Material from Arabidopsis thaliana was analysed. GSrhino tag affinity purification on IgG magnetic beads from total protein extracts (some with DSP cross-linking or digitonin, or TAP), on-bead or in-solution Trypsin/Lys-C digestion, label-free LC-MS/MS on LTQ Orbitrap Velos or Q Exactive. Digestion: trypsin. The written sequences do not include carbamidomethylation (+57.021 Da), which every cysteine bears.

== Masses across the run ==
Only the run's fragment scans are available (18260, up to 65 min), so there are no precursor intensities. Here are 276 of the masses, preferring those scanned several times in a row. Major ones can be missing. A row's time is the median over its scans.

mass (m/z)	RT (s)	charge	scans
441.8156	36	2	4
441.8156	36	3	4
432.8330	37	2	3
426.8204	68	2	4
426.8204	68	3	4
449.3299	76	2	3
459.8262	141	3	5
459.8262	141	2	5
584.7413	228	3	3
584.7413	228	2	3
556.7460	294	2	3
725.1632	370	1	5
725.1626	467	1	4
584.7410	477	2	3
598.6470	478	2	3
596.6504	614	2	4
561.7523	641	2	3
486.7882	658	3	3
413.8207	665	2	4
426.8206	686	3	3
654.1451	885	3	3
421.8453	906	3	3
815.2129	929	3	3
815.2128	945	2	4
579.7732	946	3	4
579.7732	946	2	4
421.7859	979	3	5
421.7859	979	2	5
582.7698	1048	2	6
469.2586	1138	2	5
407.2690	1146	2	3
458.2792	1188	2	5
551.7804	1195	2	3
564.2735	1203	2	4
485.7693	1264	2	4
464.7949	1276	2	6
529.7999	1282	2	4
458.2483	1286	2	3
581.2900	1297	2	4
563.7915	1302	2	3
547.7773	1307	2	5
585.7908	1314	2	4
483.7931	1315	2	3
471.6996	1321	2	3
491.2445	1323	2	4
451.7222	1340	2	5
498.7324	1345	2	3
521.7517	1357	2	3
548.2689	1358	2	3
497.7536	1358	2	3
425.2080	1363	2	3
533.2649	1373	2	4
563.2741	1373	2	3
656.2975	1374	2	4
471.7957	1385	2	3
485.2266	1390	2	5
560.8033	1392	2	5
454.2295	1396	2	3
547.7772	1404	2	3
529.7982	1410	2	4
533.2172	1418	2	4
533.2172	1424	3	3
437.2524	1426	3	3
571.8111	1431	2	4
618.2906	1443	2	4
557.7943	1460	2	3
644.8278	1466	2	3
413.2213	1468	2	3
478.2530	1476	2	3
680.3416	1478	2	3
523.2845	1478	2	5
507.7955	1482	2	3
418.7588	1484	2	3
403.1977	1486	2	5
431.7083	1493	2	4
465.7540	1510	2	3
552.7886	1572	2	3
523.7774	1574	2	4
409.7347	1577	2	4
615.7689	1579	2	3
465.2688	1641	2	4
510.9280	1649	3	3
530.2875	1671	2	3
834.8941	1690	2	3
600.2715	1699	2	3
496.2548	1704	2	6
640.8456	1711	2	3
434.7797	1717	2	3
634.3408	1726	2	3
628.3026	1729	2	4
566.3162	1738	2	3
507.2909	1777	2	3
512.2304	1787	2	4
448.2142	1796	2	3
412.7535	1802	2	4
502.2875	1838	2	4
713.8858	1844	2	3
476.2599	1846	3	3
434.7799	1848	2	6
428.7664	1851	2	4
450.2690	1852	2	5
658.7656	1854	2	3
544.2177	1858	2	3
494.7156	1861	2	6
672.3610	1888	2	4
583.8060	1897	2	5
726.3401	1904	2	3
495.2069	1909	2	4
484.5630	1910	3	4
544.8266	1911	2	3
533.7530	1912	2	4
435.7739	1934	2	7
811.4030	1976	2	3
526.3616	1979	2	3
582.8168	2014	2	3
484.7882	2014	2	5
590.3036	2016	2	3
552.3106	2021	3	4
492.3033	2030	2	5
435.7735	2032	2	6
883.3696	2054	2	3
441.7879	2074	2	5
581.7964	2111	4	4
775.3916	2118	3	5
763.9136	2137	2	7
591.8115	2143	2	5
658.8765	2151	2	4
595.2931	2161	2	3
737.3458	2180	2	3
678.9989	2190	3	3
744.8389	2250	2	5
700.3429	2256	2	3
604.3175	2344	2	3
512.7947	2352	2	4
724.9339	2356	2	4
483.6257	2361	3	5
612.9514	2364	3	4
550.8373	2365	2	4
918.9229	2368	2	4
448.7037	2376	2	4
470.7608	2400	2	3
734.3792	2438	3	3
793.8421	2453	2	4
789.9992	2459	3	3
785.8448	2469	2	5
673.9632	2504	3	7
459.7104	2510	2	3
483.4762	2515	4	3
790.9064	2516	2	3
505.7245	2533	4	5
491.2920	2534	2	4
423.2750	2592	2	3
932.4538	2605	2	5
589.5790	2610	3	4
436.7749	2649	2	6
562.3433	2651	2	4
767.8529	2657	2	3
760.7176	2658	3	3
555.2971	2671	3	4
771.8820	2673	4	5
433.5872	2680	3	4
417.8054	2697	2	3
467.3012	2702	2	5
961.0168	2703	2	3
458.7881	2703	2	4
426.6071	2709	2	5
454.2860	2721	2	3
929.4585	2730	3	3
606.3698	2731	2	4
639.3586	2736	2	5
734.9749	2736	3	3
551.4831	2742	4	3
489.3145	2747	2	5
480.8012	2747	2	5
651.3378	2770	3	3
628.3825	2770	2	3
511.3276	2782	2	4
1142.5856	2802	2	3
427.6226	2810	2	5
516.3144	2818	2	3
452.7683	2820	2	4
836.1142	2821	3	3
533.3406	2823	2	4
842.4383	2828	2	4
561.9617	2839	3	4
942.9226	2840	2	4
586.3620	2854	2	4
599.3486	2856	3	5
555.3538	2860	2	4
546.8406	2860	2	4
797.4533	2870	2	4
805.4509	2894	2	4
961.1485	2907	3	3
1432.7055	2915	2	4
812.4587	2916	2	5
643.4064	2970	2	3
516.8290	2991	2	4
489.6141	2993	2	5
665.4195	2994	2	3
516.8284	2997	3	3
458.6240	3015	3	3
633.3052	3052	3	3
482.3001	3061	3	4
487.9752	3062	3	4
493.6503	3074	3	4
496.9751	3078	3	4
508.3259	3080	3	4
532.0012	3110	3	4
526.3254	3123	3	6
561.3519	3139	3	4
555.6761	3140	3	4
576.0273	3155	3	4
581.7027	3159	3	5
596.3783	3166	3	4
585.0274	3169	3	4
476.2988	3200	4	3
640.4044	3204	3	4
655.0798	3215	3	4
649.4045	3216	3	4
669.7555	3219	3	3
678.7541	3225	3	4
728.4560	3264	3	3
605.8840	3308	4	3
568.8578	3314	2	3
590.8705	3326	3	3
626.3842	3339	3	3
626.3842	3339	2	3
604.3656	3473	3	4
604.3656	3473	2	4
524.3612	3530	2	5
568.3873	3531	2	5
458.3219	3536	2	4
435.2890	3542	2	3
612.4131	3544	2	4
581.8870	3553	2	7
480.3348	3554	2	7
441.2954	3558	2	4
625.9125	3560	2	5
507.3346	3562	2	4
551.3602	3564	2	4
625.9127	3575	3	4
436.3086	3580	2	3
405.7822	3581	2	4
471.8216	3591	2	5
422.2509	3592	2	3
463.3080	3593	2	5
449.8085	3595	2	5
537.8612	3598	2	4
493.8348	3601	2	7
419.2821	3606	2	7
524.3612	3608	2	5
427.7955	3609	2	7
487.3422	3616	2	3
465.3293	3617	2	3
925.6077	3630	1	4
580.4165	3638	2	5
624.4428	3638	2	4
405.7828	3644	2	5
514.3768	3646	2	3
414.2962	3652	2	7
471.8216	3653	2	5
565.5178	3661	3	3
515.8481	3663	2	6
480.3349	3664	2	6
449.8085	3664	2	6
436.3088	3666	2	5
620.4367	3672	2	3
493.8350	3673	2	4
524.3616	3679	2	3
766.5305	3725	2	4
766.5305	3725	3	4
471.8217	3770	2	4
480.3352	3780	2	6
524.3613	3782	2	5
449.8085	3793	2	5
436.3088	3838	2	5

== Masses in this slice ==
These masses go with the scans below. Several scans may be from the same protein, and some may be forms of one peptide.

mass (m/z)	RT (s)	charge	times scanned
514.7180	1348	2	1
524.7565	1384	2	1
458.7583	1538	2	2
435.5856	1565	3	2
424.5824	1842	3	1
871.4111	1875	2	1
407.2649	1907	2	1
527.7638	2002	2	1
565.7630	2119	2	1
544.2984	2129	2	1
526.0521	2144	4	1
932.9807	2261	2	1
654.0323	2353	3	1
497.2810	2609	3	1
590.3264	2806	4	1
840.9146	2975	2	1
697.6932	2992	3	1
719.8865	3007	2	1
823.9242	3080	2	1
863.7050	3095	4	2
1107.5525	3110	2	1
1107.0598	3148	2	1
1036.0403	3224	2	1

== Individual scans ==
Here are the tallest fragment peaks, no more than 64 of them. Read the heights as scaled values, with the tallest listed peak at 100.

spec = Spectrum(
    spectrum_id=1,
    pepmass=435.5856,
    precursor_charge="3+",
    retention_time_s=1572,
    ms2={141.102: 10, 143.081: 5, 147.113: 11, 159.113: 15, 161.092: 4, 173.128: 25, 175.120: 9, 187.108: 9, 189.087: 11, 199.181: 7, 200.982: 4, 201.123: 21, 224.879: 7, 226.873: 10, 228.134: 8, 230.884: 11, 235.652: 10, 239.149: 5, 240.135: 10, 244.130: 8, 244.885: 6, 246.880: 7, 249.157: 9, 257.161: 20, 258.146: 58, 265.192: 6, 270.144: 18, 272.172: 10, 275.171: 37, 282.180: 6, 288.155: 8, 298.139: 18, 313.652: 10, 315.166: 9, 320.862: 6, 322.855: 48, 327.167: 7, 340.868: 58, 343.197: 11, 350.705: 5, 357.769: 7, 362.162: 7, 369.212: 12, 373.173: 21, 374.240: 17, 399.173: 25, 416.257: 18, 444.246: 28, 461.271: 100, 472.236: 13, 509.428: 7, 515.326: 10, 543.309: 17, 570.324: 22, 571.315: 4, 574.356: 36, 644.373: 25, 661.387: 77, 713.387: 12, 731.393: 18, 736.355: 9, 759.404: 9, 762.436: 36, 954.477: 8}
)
Match: VKDTVTSLSVQK (very strong, 99%)
Annotated peaks:
m/z 147.113: y1
m/z 159.113: int(SV-CO)
m/z 161.092: int(TS-CO)
m/z 173.128: int(TV-CO)
m/z 187.108: int(SV)
m/z 189.087: int(TS)
m/z 201.123: int(TV)
m/z 228.134: int(VQ)
m/z 244.130: int(KD)
m/z 257.161: y2-H2O
m/z 258.146: y2-NH3
m/z 270.144: int(VTS-H2O)
m/z 275.171: y2
m/z 288.155: int(VTS)
m/z 315.166: int(SVQ)
m/z 343.197: b3
m/z 374.240: y3
m/z 444.246: b4
m/z 461.271: y4
m/z 543.309: b5
m/z 574.356: y5
m/z 661.387: y6
m/z 713.387: b7-H2O
m/z 731.393: b7
m/z 762.436: y7

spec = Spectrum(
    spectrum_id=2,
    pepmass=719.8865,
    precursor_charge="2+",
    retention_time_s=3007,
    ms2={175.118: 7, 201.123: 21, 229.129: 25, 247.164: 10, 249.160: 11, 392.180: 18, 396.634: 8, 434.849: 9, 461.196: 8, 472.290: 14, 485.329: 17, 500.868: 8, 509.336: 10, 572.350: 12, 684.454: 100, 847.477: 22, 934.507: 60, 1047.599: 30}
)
Match: DLYLSFQGLLNR (strong, 90%)
Annotated peaks:
m/z 175.118: y1
m/z 201.123: a2
m/z 392.180: b3
m/z 572.350: y5
m/z 847.477: y7
m/z 934.507: y8
m/z 1047.599: y9

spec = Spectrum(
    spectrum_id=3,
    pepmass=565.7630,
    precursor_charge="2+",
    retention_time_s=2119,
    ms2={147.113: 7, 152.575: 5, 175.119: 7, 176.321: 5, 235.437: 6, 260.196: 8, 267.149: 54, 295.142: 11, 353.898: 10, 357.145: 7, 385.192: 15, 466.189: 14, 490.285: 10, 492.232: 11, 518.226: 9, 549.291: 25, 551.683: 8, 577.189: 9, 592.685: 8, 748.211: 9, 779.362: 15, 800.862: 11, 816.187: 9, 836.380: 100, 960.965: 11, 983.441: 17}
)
Match: FFGECTELK (very strong, 99%)
Annotated peaks:
m/z 147.113: y1
m/z 260.196: y2
m/z 267.149: a2
m/z 295.142: b2
m/z 490.285: y4
m/z 492.232: y8^2+
m/z 779.362: y6
m/z 836.380: y7
m/z 983.441: y8

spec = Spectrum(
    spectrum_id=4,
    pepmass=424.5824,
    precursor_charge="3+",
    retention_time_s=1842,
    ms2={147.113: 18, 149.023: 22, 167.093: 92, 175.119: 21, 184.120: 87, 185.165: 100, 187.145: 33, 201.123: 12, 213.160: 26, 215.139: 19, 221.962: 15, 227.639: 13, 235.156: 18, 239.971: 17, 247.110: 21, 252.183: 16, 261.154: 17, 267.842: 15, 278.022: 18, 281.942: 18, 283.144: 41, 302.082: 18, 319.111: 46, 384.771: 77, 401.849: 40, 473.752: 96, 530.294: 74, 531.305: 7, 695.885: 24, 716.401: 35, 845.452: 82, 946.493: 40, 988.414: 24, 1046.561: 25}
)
Match: LVLTEGERLNK (very strong, 99%)
Annotated peaks:
m/z 147.113: y1
m/z 185.165: a2
m/z 213.160: b2
m/z 261.154: y2
m/z 473.752: y8^2+
m/z 530.294: y9^2+
m/z 716.401: y6
m/z 845.452: y7
m/z 946.493: y8

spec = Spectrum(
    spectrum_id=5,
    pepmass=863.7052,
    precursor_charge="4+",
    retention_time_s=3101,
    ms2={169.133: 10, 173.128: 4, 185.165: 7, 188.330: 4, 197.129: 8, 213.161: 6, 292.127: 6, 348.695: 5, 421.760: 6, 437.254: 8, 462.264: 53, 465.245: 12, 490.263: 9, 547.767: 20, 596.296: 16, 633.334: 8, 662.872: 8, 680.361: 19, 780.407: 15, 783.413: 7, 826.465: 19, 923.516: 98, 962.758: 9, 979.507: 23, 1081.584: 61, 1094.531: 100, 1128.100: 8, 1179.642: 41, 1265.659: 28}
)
Match: VLDHPAFQADPVGSIFQHLLSQQPPVEEKPK (strong, 90%)
Annotated peaks:
m/z 169.133: int(PV-CO)
m/z 185.165: a2
m/z 197.129: int(PV)
m/z 213.161: b2
m/z 437.254: a4
m/z 462.264: y8^2+
m/z 465.245: b4
m/z 490.263: b9^2+
m/z 547.767: b10^2+
m/z 596.296: b11^2+
m/z 633.334: b6
m/z 680.361: int(PPVEEK)
m/z 780.407: b7
m/z 826.465: y7
m/z 923.516: y8
m/z 979.507: b9
m/z 1081.584: y19^2+
m/z 1094.531: b10
m/z 1128.100: b21-H2O^2+
m/z 1179.642: y10

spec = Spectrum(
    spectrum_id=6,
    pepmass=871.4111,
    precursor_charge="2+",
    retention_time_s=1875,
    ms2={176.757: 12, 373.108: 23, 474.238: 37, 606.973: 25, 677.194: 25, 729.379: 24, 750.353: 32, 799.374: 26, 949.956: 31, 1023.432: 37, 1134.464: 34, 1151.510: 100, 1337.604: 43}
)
Match: YLQSVQSGEGGSVSMGR (weak, 60%)
Annotated peaks:
m/z 474.238: b4-H2O
m/z 750.353: y8
m/z 1134.464: y12-NH3
m/z 1151.510: y12
m/z 1337.604: y14

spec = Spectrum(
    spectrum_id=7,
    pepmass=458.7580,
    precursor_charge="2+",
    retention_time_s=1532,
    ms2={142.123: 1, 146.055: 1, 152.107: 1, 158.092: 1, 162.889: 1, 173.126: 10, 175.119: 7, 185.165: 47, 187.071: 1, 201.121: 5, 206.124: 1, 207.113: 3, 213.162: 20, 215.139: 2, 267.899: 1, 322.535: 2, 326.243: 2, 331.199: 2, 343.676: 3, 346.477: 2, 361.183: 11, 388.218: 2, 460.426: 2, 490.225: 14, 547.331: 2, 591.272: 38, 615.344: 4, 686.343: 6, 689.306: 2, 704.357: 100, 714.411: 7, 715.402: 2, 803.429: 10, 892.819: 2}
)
Against scan 4, this peptide measures about 355.22 Da lighter. The peaks in common include scan 4's b2. Shifted by that mass: that scan's y6 to 361.183 (y3 here), y7 to 490.225 (y4 here), y8 to 591.272 (y5 here).
Match: LVLTEGER (very strong, 99%)
Annotated peaks:
m/z 158.092: y1-NH3
m/z 175.119: y1
m/z 185.165: a2
m/z 187.071: int(EG)
m/z 213.162: b2
m/z 215.139: int(LT)
m/z 326.243: b3
m/z 343.676: y6-H2O^2+
m/z 361.183: y3
m/z 490.225: y4
m/z 591.272: y5
m/z 686.343: y6-H2O
m/z 704.357: y6
m/z 803.429: y7

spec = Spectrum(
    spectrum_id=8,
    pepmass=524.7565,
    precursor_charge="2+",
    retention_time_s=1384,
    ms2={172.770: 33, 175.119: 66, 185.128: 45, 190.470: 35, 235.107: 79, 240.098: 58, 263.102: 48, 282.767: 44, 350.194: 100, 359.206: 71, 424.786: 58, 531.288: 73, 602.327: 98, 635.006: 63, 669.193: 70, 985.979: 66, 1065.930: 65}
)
Match: FDSPATAPSR (very strong, 99%)
Annotated peaks:
m/z 175.119: y1
m/z 235.107: a2
m/z 263.102: b2
m/z 350.194: y7^2+
m/z 359.206: y3
m/z 531.288: y5
m/z 602.327: y6

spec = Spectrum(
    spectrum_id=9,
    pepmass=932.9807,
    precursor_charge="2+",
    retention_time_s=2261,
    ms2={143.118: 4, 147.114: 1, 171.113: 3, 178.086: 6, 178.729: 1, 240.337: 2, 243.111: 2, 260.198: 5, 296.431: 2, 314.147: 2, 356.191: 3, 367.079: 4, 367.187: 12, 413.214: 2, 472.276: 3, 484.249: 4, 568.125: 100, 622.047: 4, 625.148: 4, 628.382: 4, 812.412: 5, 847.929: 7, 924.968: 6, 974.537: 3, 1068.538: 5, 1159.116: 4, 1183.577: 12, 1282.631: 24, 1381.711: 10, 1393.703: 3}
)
Match: AVANQVVDNYYRPDLK (very strong, 99%)
Annotated peaks:
m/z 143.118: a2
m/z 147.114: y1
m/z 171.113: b2
m/z 260.198: y2
m/z 314.147: int(ANQ)
m/z 356.191: b4
m/z 413.214: int(VANQ)
m/z 472.276: y4
m/z 484.249: b5
m/z 628.382: y5
m/z 812.412: y13^2+
m/z 847.929: y14^2+
m/z 1068.538: y8
m/z 1183.577: y9
m/z 1282.631: y10
m/z 1381.711: y11
m/z 1393.703: b12

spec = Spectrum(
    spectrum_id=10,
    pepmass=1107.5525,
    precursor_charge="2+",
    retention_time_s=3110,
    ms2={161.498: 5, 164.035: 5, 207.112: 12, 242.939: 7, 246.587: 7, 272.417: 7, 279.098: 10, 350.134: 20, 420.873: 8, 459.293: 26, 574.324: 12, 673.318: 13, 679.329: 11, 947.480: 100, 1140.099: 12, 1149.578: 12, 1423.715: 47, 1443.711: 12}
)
Match: AYDLTNLSEFLPEFN[+0.9840]ALQK (strong, 90%)
Annotated peaks:
m/z 207.112: a2
m/z 279.098: int(YD)
m/z 350.134: b3
m/z 459.293: y4
m/z 574.324: y5
m/z 673.318: int(PEFN[+0.9840]AL)
m/z 947.480: y8
m/z 1423.715: y12

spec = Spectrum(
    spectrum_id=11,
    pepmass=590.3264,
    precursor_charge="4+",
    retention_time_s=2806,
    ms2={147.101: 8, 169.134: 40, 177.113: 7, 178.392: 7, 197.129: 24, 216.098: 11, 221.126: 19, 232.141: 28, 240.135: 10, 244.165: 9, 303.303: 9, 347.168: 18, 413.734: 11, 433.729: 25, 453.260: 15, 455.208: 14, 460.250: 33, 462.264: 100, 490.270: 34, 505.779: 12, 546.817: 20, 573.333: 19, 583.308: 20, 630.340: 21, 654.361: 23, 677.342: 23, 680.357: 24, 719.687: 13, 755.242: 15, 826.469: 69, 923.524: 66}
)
Relative to scan 5, the neutral mass is about 1093.52 Da lighter. Shared peaks include scan 5's y7, y8 and y8^2+.
Match: PVGSIFQHLLSQQPPVEEKPK (strong, 90%)
Annotated peaks:
m/z 169.134: a2
m/z 197.129: b2
m/z 216.098: int(SQ)
m/z 244.165: y2
m/z 413.734: y7^2+
m/z 433.729: b8^2+
m/z 453.260: y8-H2O^2+
m/z 462.264: y8^2+
m/z 490.270: b9^2+
m/z 546.817: b10^2+
m/z 583.308: int(PVEEK)
m/z 630.340: y5
m/z 654.361: b12^2+
m/z 680.357: int(PPVEEK)
m/z 826.469: y7
m/z 923.524: y8

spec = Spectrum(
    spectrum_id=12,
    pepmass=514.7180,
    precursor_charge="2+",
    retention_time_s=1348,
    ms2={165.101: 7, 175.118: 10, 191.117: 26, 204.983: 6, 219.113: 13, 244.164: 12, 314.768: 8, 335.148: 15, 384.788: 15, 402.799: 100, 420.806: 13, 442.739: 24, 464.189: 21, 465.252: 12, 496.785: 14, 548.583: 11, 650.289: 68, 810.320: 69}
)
Match: AFCSVECR (very strong, 99%)
Annotated peaks:
m/z 175.118: y1
m/z 191.117: a2
m/z 219.113: b2
m/z 335.148: y2
m/z 464.189: y3
m/z 650.289: y5
m/z 810.320: y6

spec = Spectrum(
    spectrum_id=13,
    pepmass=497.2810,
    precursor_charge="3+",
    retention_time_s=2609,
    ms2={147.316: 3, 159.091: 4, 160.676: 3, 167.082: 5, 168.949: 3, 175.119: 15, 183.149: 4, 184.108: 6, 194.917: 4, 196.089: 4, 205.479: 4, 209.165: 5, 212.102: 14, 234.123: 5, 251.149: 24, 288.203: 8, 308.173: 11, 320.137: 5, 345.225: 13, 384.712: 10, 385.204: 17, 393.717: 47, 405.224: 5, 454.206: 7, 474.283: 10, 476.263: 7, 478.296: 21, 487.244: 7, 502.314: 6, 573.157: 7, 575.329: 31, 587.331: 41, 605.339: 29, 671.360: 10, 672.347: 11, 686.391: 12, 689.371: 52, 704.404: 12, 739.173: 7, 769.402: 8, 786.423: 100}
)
Match: LHGPLSVPNTWLR (very strong, 99%)
Annotated peaks:
m/z 159.091: immonium W
m/z 175.119: y1
m/z 184.108: int(PN-CO)
m/z 212.102: int(PN)
m/z 251.149: b2
m/z 288.203: y2
m/z 308.173: b3
m/z 384.712: y6-H2O^2+
m/z 385.204: y6-NH3^2+
m/z 393.717: y6^2+
m/z 405.224: b4
m/z 474.283: y3
m/z 575.329: y4
m/z 587.331: b6-H2O
m/z 605.339: b6
m/z 671.360: y5-H2O
m/z 672.347: y5-NH3
m/z 686.391: b7-H2O
m/z 689.371: y5
m/z 704.404: b7
m/z 769.402: y6-NH3
m/z 786.423: y6

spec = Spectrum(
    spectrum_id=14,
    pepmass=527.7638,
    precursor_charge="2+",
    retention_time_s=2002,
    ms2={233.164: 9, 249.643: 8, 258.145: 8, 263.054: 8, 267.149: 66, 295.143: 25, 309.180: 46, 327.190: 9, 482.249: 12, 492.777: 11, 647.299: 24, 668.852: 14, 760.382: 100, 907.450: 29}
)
Match: FFLENQEK (strong, 90%)
Annotated peaks:
m/z 258.145: y2-H2O
m/z 267.149: a2
m/z 295.143: b2
m/z 647.299: y5
m/z 760.382: y6
m/z 907.450: y7

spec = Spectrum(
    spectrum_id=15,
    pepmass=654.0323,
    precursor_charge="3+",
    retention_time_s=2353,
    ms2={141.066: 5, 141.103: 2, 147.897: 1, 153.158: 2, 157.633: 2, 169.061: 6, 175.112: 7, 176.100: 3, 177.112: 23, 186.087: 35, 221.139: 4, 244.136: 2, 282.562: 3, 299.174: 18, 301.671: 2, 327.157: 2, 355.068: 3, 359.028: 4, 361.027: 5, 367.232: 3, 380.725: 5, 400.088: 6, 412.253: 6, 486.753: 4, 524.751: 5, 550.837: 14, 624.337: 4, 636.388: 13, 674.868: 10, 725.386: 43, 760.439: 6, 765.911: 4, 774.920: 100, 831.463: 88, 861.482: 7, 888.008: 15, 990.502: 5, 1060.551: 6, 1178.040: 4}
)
Match: ANIIVTTAVTTDTTNLRR (strong, 90%)
Annotated peaks:
m/z 169.061: b2-NH3
m/z 186.087: b2
m/z 299.174: b3
m/z 380.725: y6^2+
m/z 412.253: b4
m/z 624.337: y11^2+
m/z 674.868: y12^2+
m/z 725.386: y13^2+
m/z 760.439: y6
m/z 765.911: y14-H2O^2+
m/z 774.920: y14^2+
m/z 831.463: y15^2+
m/z 888.008: y16^2+
m/z 1060.551: y9-NH3

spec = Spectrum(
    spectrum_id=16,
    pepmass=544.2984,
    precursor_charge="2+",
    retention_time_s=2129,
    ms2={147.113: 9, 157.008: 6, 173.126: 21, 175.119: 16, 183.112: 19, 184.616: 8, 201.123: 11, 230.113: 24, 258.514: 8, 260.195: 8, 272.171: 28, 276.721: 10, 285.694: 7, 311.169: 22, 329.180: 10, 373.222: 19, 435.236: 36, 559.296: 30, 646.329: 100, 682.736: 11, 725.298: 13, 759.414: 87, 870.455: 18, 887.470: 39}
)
Match: VTQLSWTPR (very strong, 99%)
Annotated peaks:
m/z 173.126: a2
m/z 175.119: y1
m/z 183.112: b2-H2O
m/z 201.123: b2
m/z 230.113: int(TQ)
m/z 272.171: y2
m/z 311.169: b3-H2O
m/z 329.180: b3
m/z 373.222: y3
m/z 435.236: y7-H2O^2+
m/z 559.296: y4
m/z 646.329: y5
m/z 759.414: y6
m/z 887.470: y7

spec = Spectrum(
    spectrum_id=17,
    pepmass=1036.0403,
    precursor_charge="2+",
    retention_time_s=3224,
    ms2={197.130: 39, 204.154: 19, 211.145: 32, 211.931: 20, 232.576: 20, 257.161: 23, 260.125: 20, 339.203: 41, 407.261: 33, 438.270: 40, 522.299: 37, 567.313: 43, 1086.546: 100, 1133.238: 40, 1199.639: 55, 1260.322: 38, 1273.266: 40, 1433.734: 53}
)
Match: VPIQEAYAISNSLYDLFK (strong, 90%)
Annotated peaks:
m/z 197.130: b2
m/z 211.145: int(PI)
m/z 339.203: int(PIQ)
m/z 407.261: y3
m/z 438.270: b4
m/z 522.299: y4
m/z 567.313: b5
m/z 1086.546: y9
m/z 1199.639: y10
m/z 1433.734: y12

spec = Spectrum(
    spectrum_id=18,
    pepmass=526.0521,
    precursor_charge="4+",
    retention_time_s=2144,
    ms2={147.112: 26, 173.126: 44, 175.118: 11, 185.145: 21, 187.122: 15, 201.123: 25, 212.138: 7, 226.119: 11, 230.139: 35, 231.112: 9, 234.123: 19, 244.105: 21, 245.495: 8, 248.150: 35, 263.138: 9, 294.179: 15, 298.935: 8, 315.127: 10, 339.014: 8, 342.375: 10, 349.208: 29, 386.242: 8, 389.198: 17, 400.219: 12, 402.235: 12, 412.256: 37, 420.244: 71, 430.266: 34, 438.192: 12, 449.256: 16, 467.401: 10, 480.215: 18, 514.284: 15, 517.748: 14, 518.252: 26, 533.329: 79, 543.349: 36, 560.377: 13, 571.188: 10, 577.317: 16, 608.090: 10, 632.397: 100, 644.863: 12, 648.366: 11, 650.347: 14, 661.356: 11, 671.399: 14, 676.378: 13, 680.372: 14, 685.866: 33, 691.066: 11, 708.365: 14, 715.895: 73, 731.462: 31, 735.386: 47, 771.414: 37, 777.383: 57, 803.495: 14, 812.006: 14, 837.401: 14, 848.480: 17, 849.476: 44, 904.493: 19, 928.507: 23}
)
Match: KTVTIQAADKDQAVVLATTK (very strong, 99%)
Annotated peaks:
m/z 147.112: y1
m/z 201.123: int(TV)
m/z 212.138: b2-H2O
m/z 315.127: int(DQA)
m/z 349.208: y3
m/z 402.235: y4-H2O
m/z 412.256: b4-H2O
m/z 420.244: y4
m/z 430.266: b4
m/z 533.329: y5
m/z 543.349: b5
m/z 577.317: b11-H2O^2+
m/z 632.397: y6
m/z 644.863: y12^2+
m/z 650.347: b12^2+
m/z 680.372: y13^2+
m/z 685.866: b13^2+
m/z 715.895: y14^2+
m/z 731.462: y7
m/z 771.414: y15-NH3^2+
m/z 928.507: b9

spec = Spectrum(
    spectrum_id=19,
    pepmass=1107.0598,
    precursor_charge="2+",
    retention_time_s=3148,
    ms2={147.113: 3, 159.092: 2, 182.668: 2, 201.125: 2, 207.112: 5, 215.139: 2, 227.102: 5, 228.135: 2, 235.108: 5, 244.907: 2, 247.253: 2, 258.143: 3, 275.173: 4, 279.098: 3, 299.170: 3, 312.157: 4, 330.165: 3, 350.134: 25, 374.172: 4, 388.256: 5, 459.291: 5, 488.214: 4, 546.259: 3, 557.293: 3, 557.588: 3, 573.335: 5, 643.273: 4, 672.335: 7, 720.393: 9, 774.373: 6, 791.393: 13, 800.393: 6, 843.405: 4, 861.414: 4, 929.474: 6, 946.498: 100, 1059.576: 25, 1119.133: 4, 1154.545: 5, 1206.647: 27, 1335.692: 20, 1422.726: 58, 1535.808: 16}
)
Against scan 10, the neutral mass is about 0.99 Da lighter. The peaks in common include that scan's b3 and y4. Moved by the same mass: scan 10's y5 to 573.335, y8 to 946.498, y12 to 1422.726.
Match: AYDLTNLSEFLPEFNALQK (very strong, 99%)
Annotated peaks:
m/z 147.113: y1
m/z 201.125: int(LS)
m/z 207.112: a2
m/z 215.139: int(LT)
m/z 227.102: int(PE)
m/z 228.135: int(NL)
m/z 235.108: b2
m/z 258.143: y2-NH3
m/z 275.173: y2
m/z 279.098: int(YD)
m/z 299.170: int(NAL)
m/z 312.157: int(DLT-H2O)
m/z 330.165: int(DLT)
m/z 350.134: b3
m/z 374.172: int(PEF)
m/z 388.256: y3
m/z 459.291: y4
m/z 488.214: int(PEFN)
m/z 546.259: b5-H2O
m/z 573.335: y5
m/z 672.335: int(PEFNAL)
m/z 774.373: b7-NH3
m/z 791.393: b7
m/z 929.474: y8-NH3
m/z 946.498: y8
m/z 1059.576: y9
m/z 1154.545: b10
m/z 1206.647: y10
m/z 1335.692: y11
m/z 1422.726: y12
m/z 1535.808: y13

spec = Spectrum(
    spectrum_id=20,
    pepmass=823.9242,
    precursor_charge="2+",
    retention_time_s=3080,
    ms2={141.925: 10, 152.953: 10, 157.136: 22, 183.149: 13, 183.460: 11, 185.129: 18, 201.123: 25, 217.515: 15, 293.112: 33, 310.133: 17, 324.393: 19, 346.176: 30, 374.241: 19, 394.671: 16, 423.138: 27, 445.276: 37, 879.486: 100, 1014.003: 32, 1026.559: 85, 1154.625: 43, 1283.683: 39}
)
Match: LSYEQFSSFLANIK (very strong, 99%)
Annotated peaks:
m/z 185.129: int(LA)
m/z 201.123: b2
m/z 293.112: int(YE)
m/z 346.176: b3-H2O
m/z 374.241: y3
m/z 445.276: y4
m/z 879.486: y8
m/z 1026.559: y9
m/z 1154.625: y10
m/z 1283.683: y11

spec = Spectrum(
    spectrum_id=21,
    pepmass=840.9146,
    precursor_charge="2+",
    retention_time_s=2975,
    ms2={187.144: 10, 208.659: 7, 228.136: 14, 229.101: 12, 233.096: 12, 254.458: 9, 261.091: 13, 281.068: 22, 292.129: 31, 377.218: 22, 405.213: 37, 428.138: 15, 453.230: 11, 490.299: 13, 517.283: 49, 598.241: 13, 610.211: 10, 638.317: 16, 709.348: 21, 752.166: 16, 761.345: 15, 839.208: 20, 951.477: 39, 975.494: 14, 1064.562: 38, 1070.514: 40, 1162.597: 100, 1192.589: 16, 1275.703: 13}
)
Match: EMVQQILEAAEQYK with an M+1 precursor (weak, 50%) / EMVQ[+0.9840]QILEAAEQYK (very weak, 20%) / EMVQQ[+0.9840]ILEAAEQYK (very weak, 10%)
Annotated peaks (top candidate):
m/z 233.096: a2
m/z 261.091: b2
m/z 638.317: y5
m/z 709.348: y6
m/z 951.477: y8
m/z 1064.562: y9

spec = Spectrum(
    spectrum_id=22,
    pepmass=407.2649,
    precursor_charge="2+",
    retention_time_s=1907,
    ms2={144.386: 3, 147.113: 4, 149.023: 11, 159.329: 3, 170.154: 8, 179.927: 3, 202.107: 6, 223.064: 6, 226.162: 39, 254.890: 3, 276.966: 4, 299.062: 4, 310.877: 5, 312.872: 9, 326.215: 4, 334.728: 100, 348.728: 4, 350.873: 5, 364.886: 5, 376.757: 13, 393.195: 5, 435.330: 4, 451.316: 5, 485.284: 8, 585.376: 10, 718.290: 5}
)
Match: unassigned

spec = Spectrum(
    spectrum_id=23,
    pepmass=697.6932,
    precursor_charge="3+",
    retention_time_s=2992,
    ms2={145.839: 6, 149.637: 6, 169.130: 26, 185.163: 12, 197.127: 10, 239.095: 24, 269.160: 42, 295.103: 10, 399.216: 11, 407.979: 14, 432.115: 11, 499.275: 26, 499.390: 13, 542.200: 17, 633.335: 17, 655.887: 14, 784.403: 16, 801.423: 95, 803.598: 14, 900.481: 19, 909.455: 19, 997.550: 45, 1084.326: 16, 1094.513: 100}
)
Match: VLDHPAFQADPVGSIFQHL (strong, 90%)
Annotated peaks:
m/z 185.163: a2
m/z 197.127: int(PV)
m/z 269.160: y2
m/z 499.275: y9^2+
m/z 633.335: b6
m/z 784.403: y7-NH3
m/z 801.423: y7
m/z 900.481: y8
m/z 997.550: y9
m/z 1094.513: b10

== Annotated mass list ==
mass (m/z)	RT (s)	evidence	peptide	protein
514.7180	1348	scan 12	AFCSVECR	FLZ15
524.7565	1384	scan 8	FDSPATAPSR	FLZ15
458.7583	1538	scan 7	LVLTEGER	hypothetical protein (A0A178VZL7)
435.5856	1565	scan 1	VKDTVTSLSVQK	hypothetical protein (A0A178VZL7)
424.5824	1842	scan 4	LVLTEGERLNK	hypothetical protein (A0A178VZL7)
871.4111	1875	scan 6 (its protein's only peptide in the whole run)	YLQSVQSGEGGSVSMGR (uncertain)	NSRA, if the peptide is right (rests on one peptide)
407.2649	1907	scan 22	unknown	-
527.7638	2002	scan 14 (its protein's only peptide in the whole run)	FFLENQEK	At3g51890 (rests on one peptide)
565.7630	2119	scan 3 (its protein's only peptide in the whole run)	FFGECTELK	COX assembly mitochondrial protein (A0A178UXD7) (rests on one peptide)
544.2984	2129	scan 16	VTQLSWTPR	P4H7
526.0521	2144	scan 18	KTVTIQAADKDQAVVLATTK	RPL28A
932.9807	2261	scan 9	AVANQVVDNYYRPDLK	RPL28A
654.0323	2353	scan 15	ANIIVTTAVTTDTTNLRR	FLZ15
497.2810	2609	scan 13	LHGPLSVPNTWLR	hypothetical protein (A0A178W7B5)
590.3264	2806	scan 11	PVGSIFQHLLSQQPPVEEKPK	hypothetical protein (A0A178VZL7)
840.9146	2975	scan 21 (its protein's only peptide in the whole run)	EMVQQILEAAEQYK with an M+1 precursor (uncertain)	At3g51890, if the peptide is right (rests on one peptide)
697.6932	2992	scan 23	VLDHPAFQADPVGSIFQHL	hypothetical protein (A0A178VZL7)
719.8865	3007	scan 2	DLYLSFQGLLNR	hypothetical protein (A0A178W1A5)
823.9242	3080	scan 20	LSYEQFSSFLANIK	hypothetical protein (A0A178W1A5)
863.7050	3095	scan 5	VLDHPAFQADPVGSIFQHLLSQQPPVEEKPK	hypothetical protein (A0A178VZL7)
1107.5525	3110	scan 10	AYDLTNLSEFLPEFN[+0.9840]ALQK	hypothetical protein (A0A178VZL7)
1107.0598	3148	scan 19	AYDLTNLSEFLPEFNALQK	hypothetical protein (A0A178VZL7)
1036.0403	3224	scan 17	VPIQEAYAISNSLYDLFK	hypothetical protein (A0A178W7B5)

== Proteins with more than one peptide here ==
- Scans 1, 4, 5, 7, 10, 11, 19 and 23: 7 peptides of hypothetical protein (At2g01640, A0A178VZL7). These scans cover residues 28-39, 56-74 and 92-133 of its 156 residues.
- Scans 2 and 20: 2 peptides of hypothetical protein (At1g16520, A0A178W1A5). These scans cover residues 272-285 and 311-322 of its 325 residues.
- Scans 8, 12 and 15: 3 peptides of FCS-Like Zinc finger 15 (FLZ15, Q9FH22). These scans cover residues 44-61, 93-100 and 127-136 of its 150 residues.
- Scans 9 and 18: 2 peptides of Large ribosomal subunit protein eL28z (RPL28A, O82204). These scans cover residues 55-74 and 100-115 of its 143 residues.
- Scans 13 and 17: 2 peptides of hypothetical protein (At1g73940, A0A178W7B5). These scans cover residues 49-79 of its 151 residues.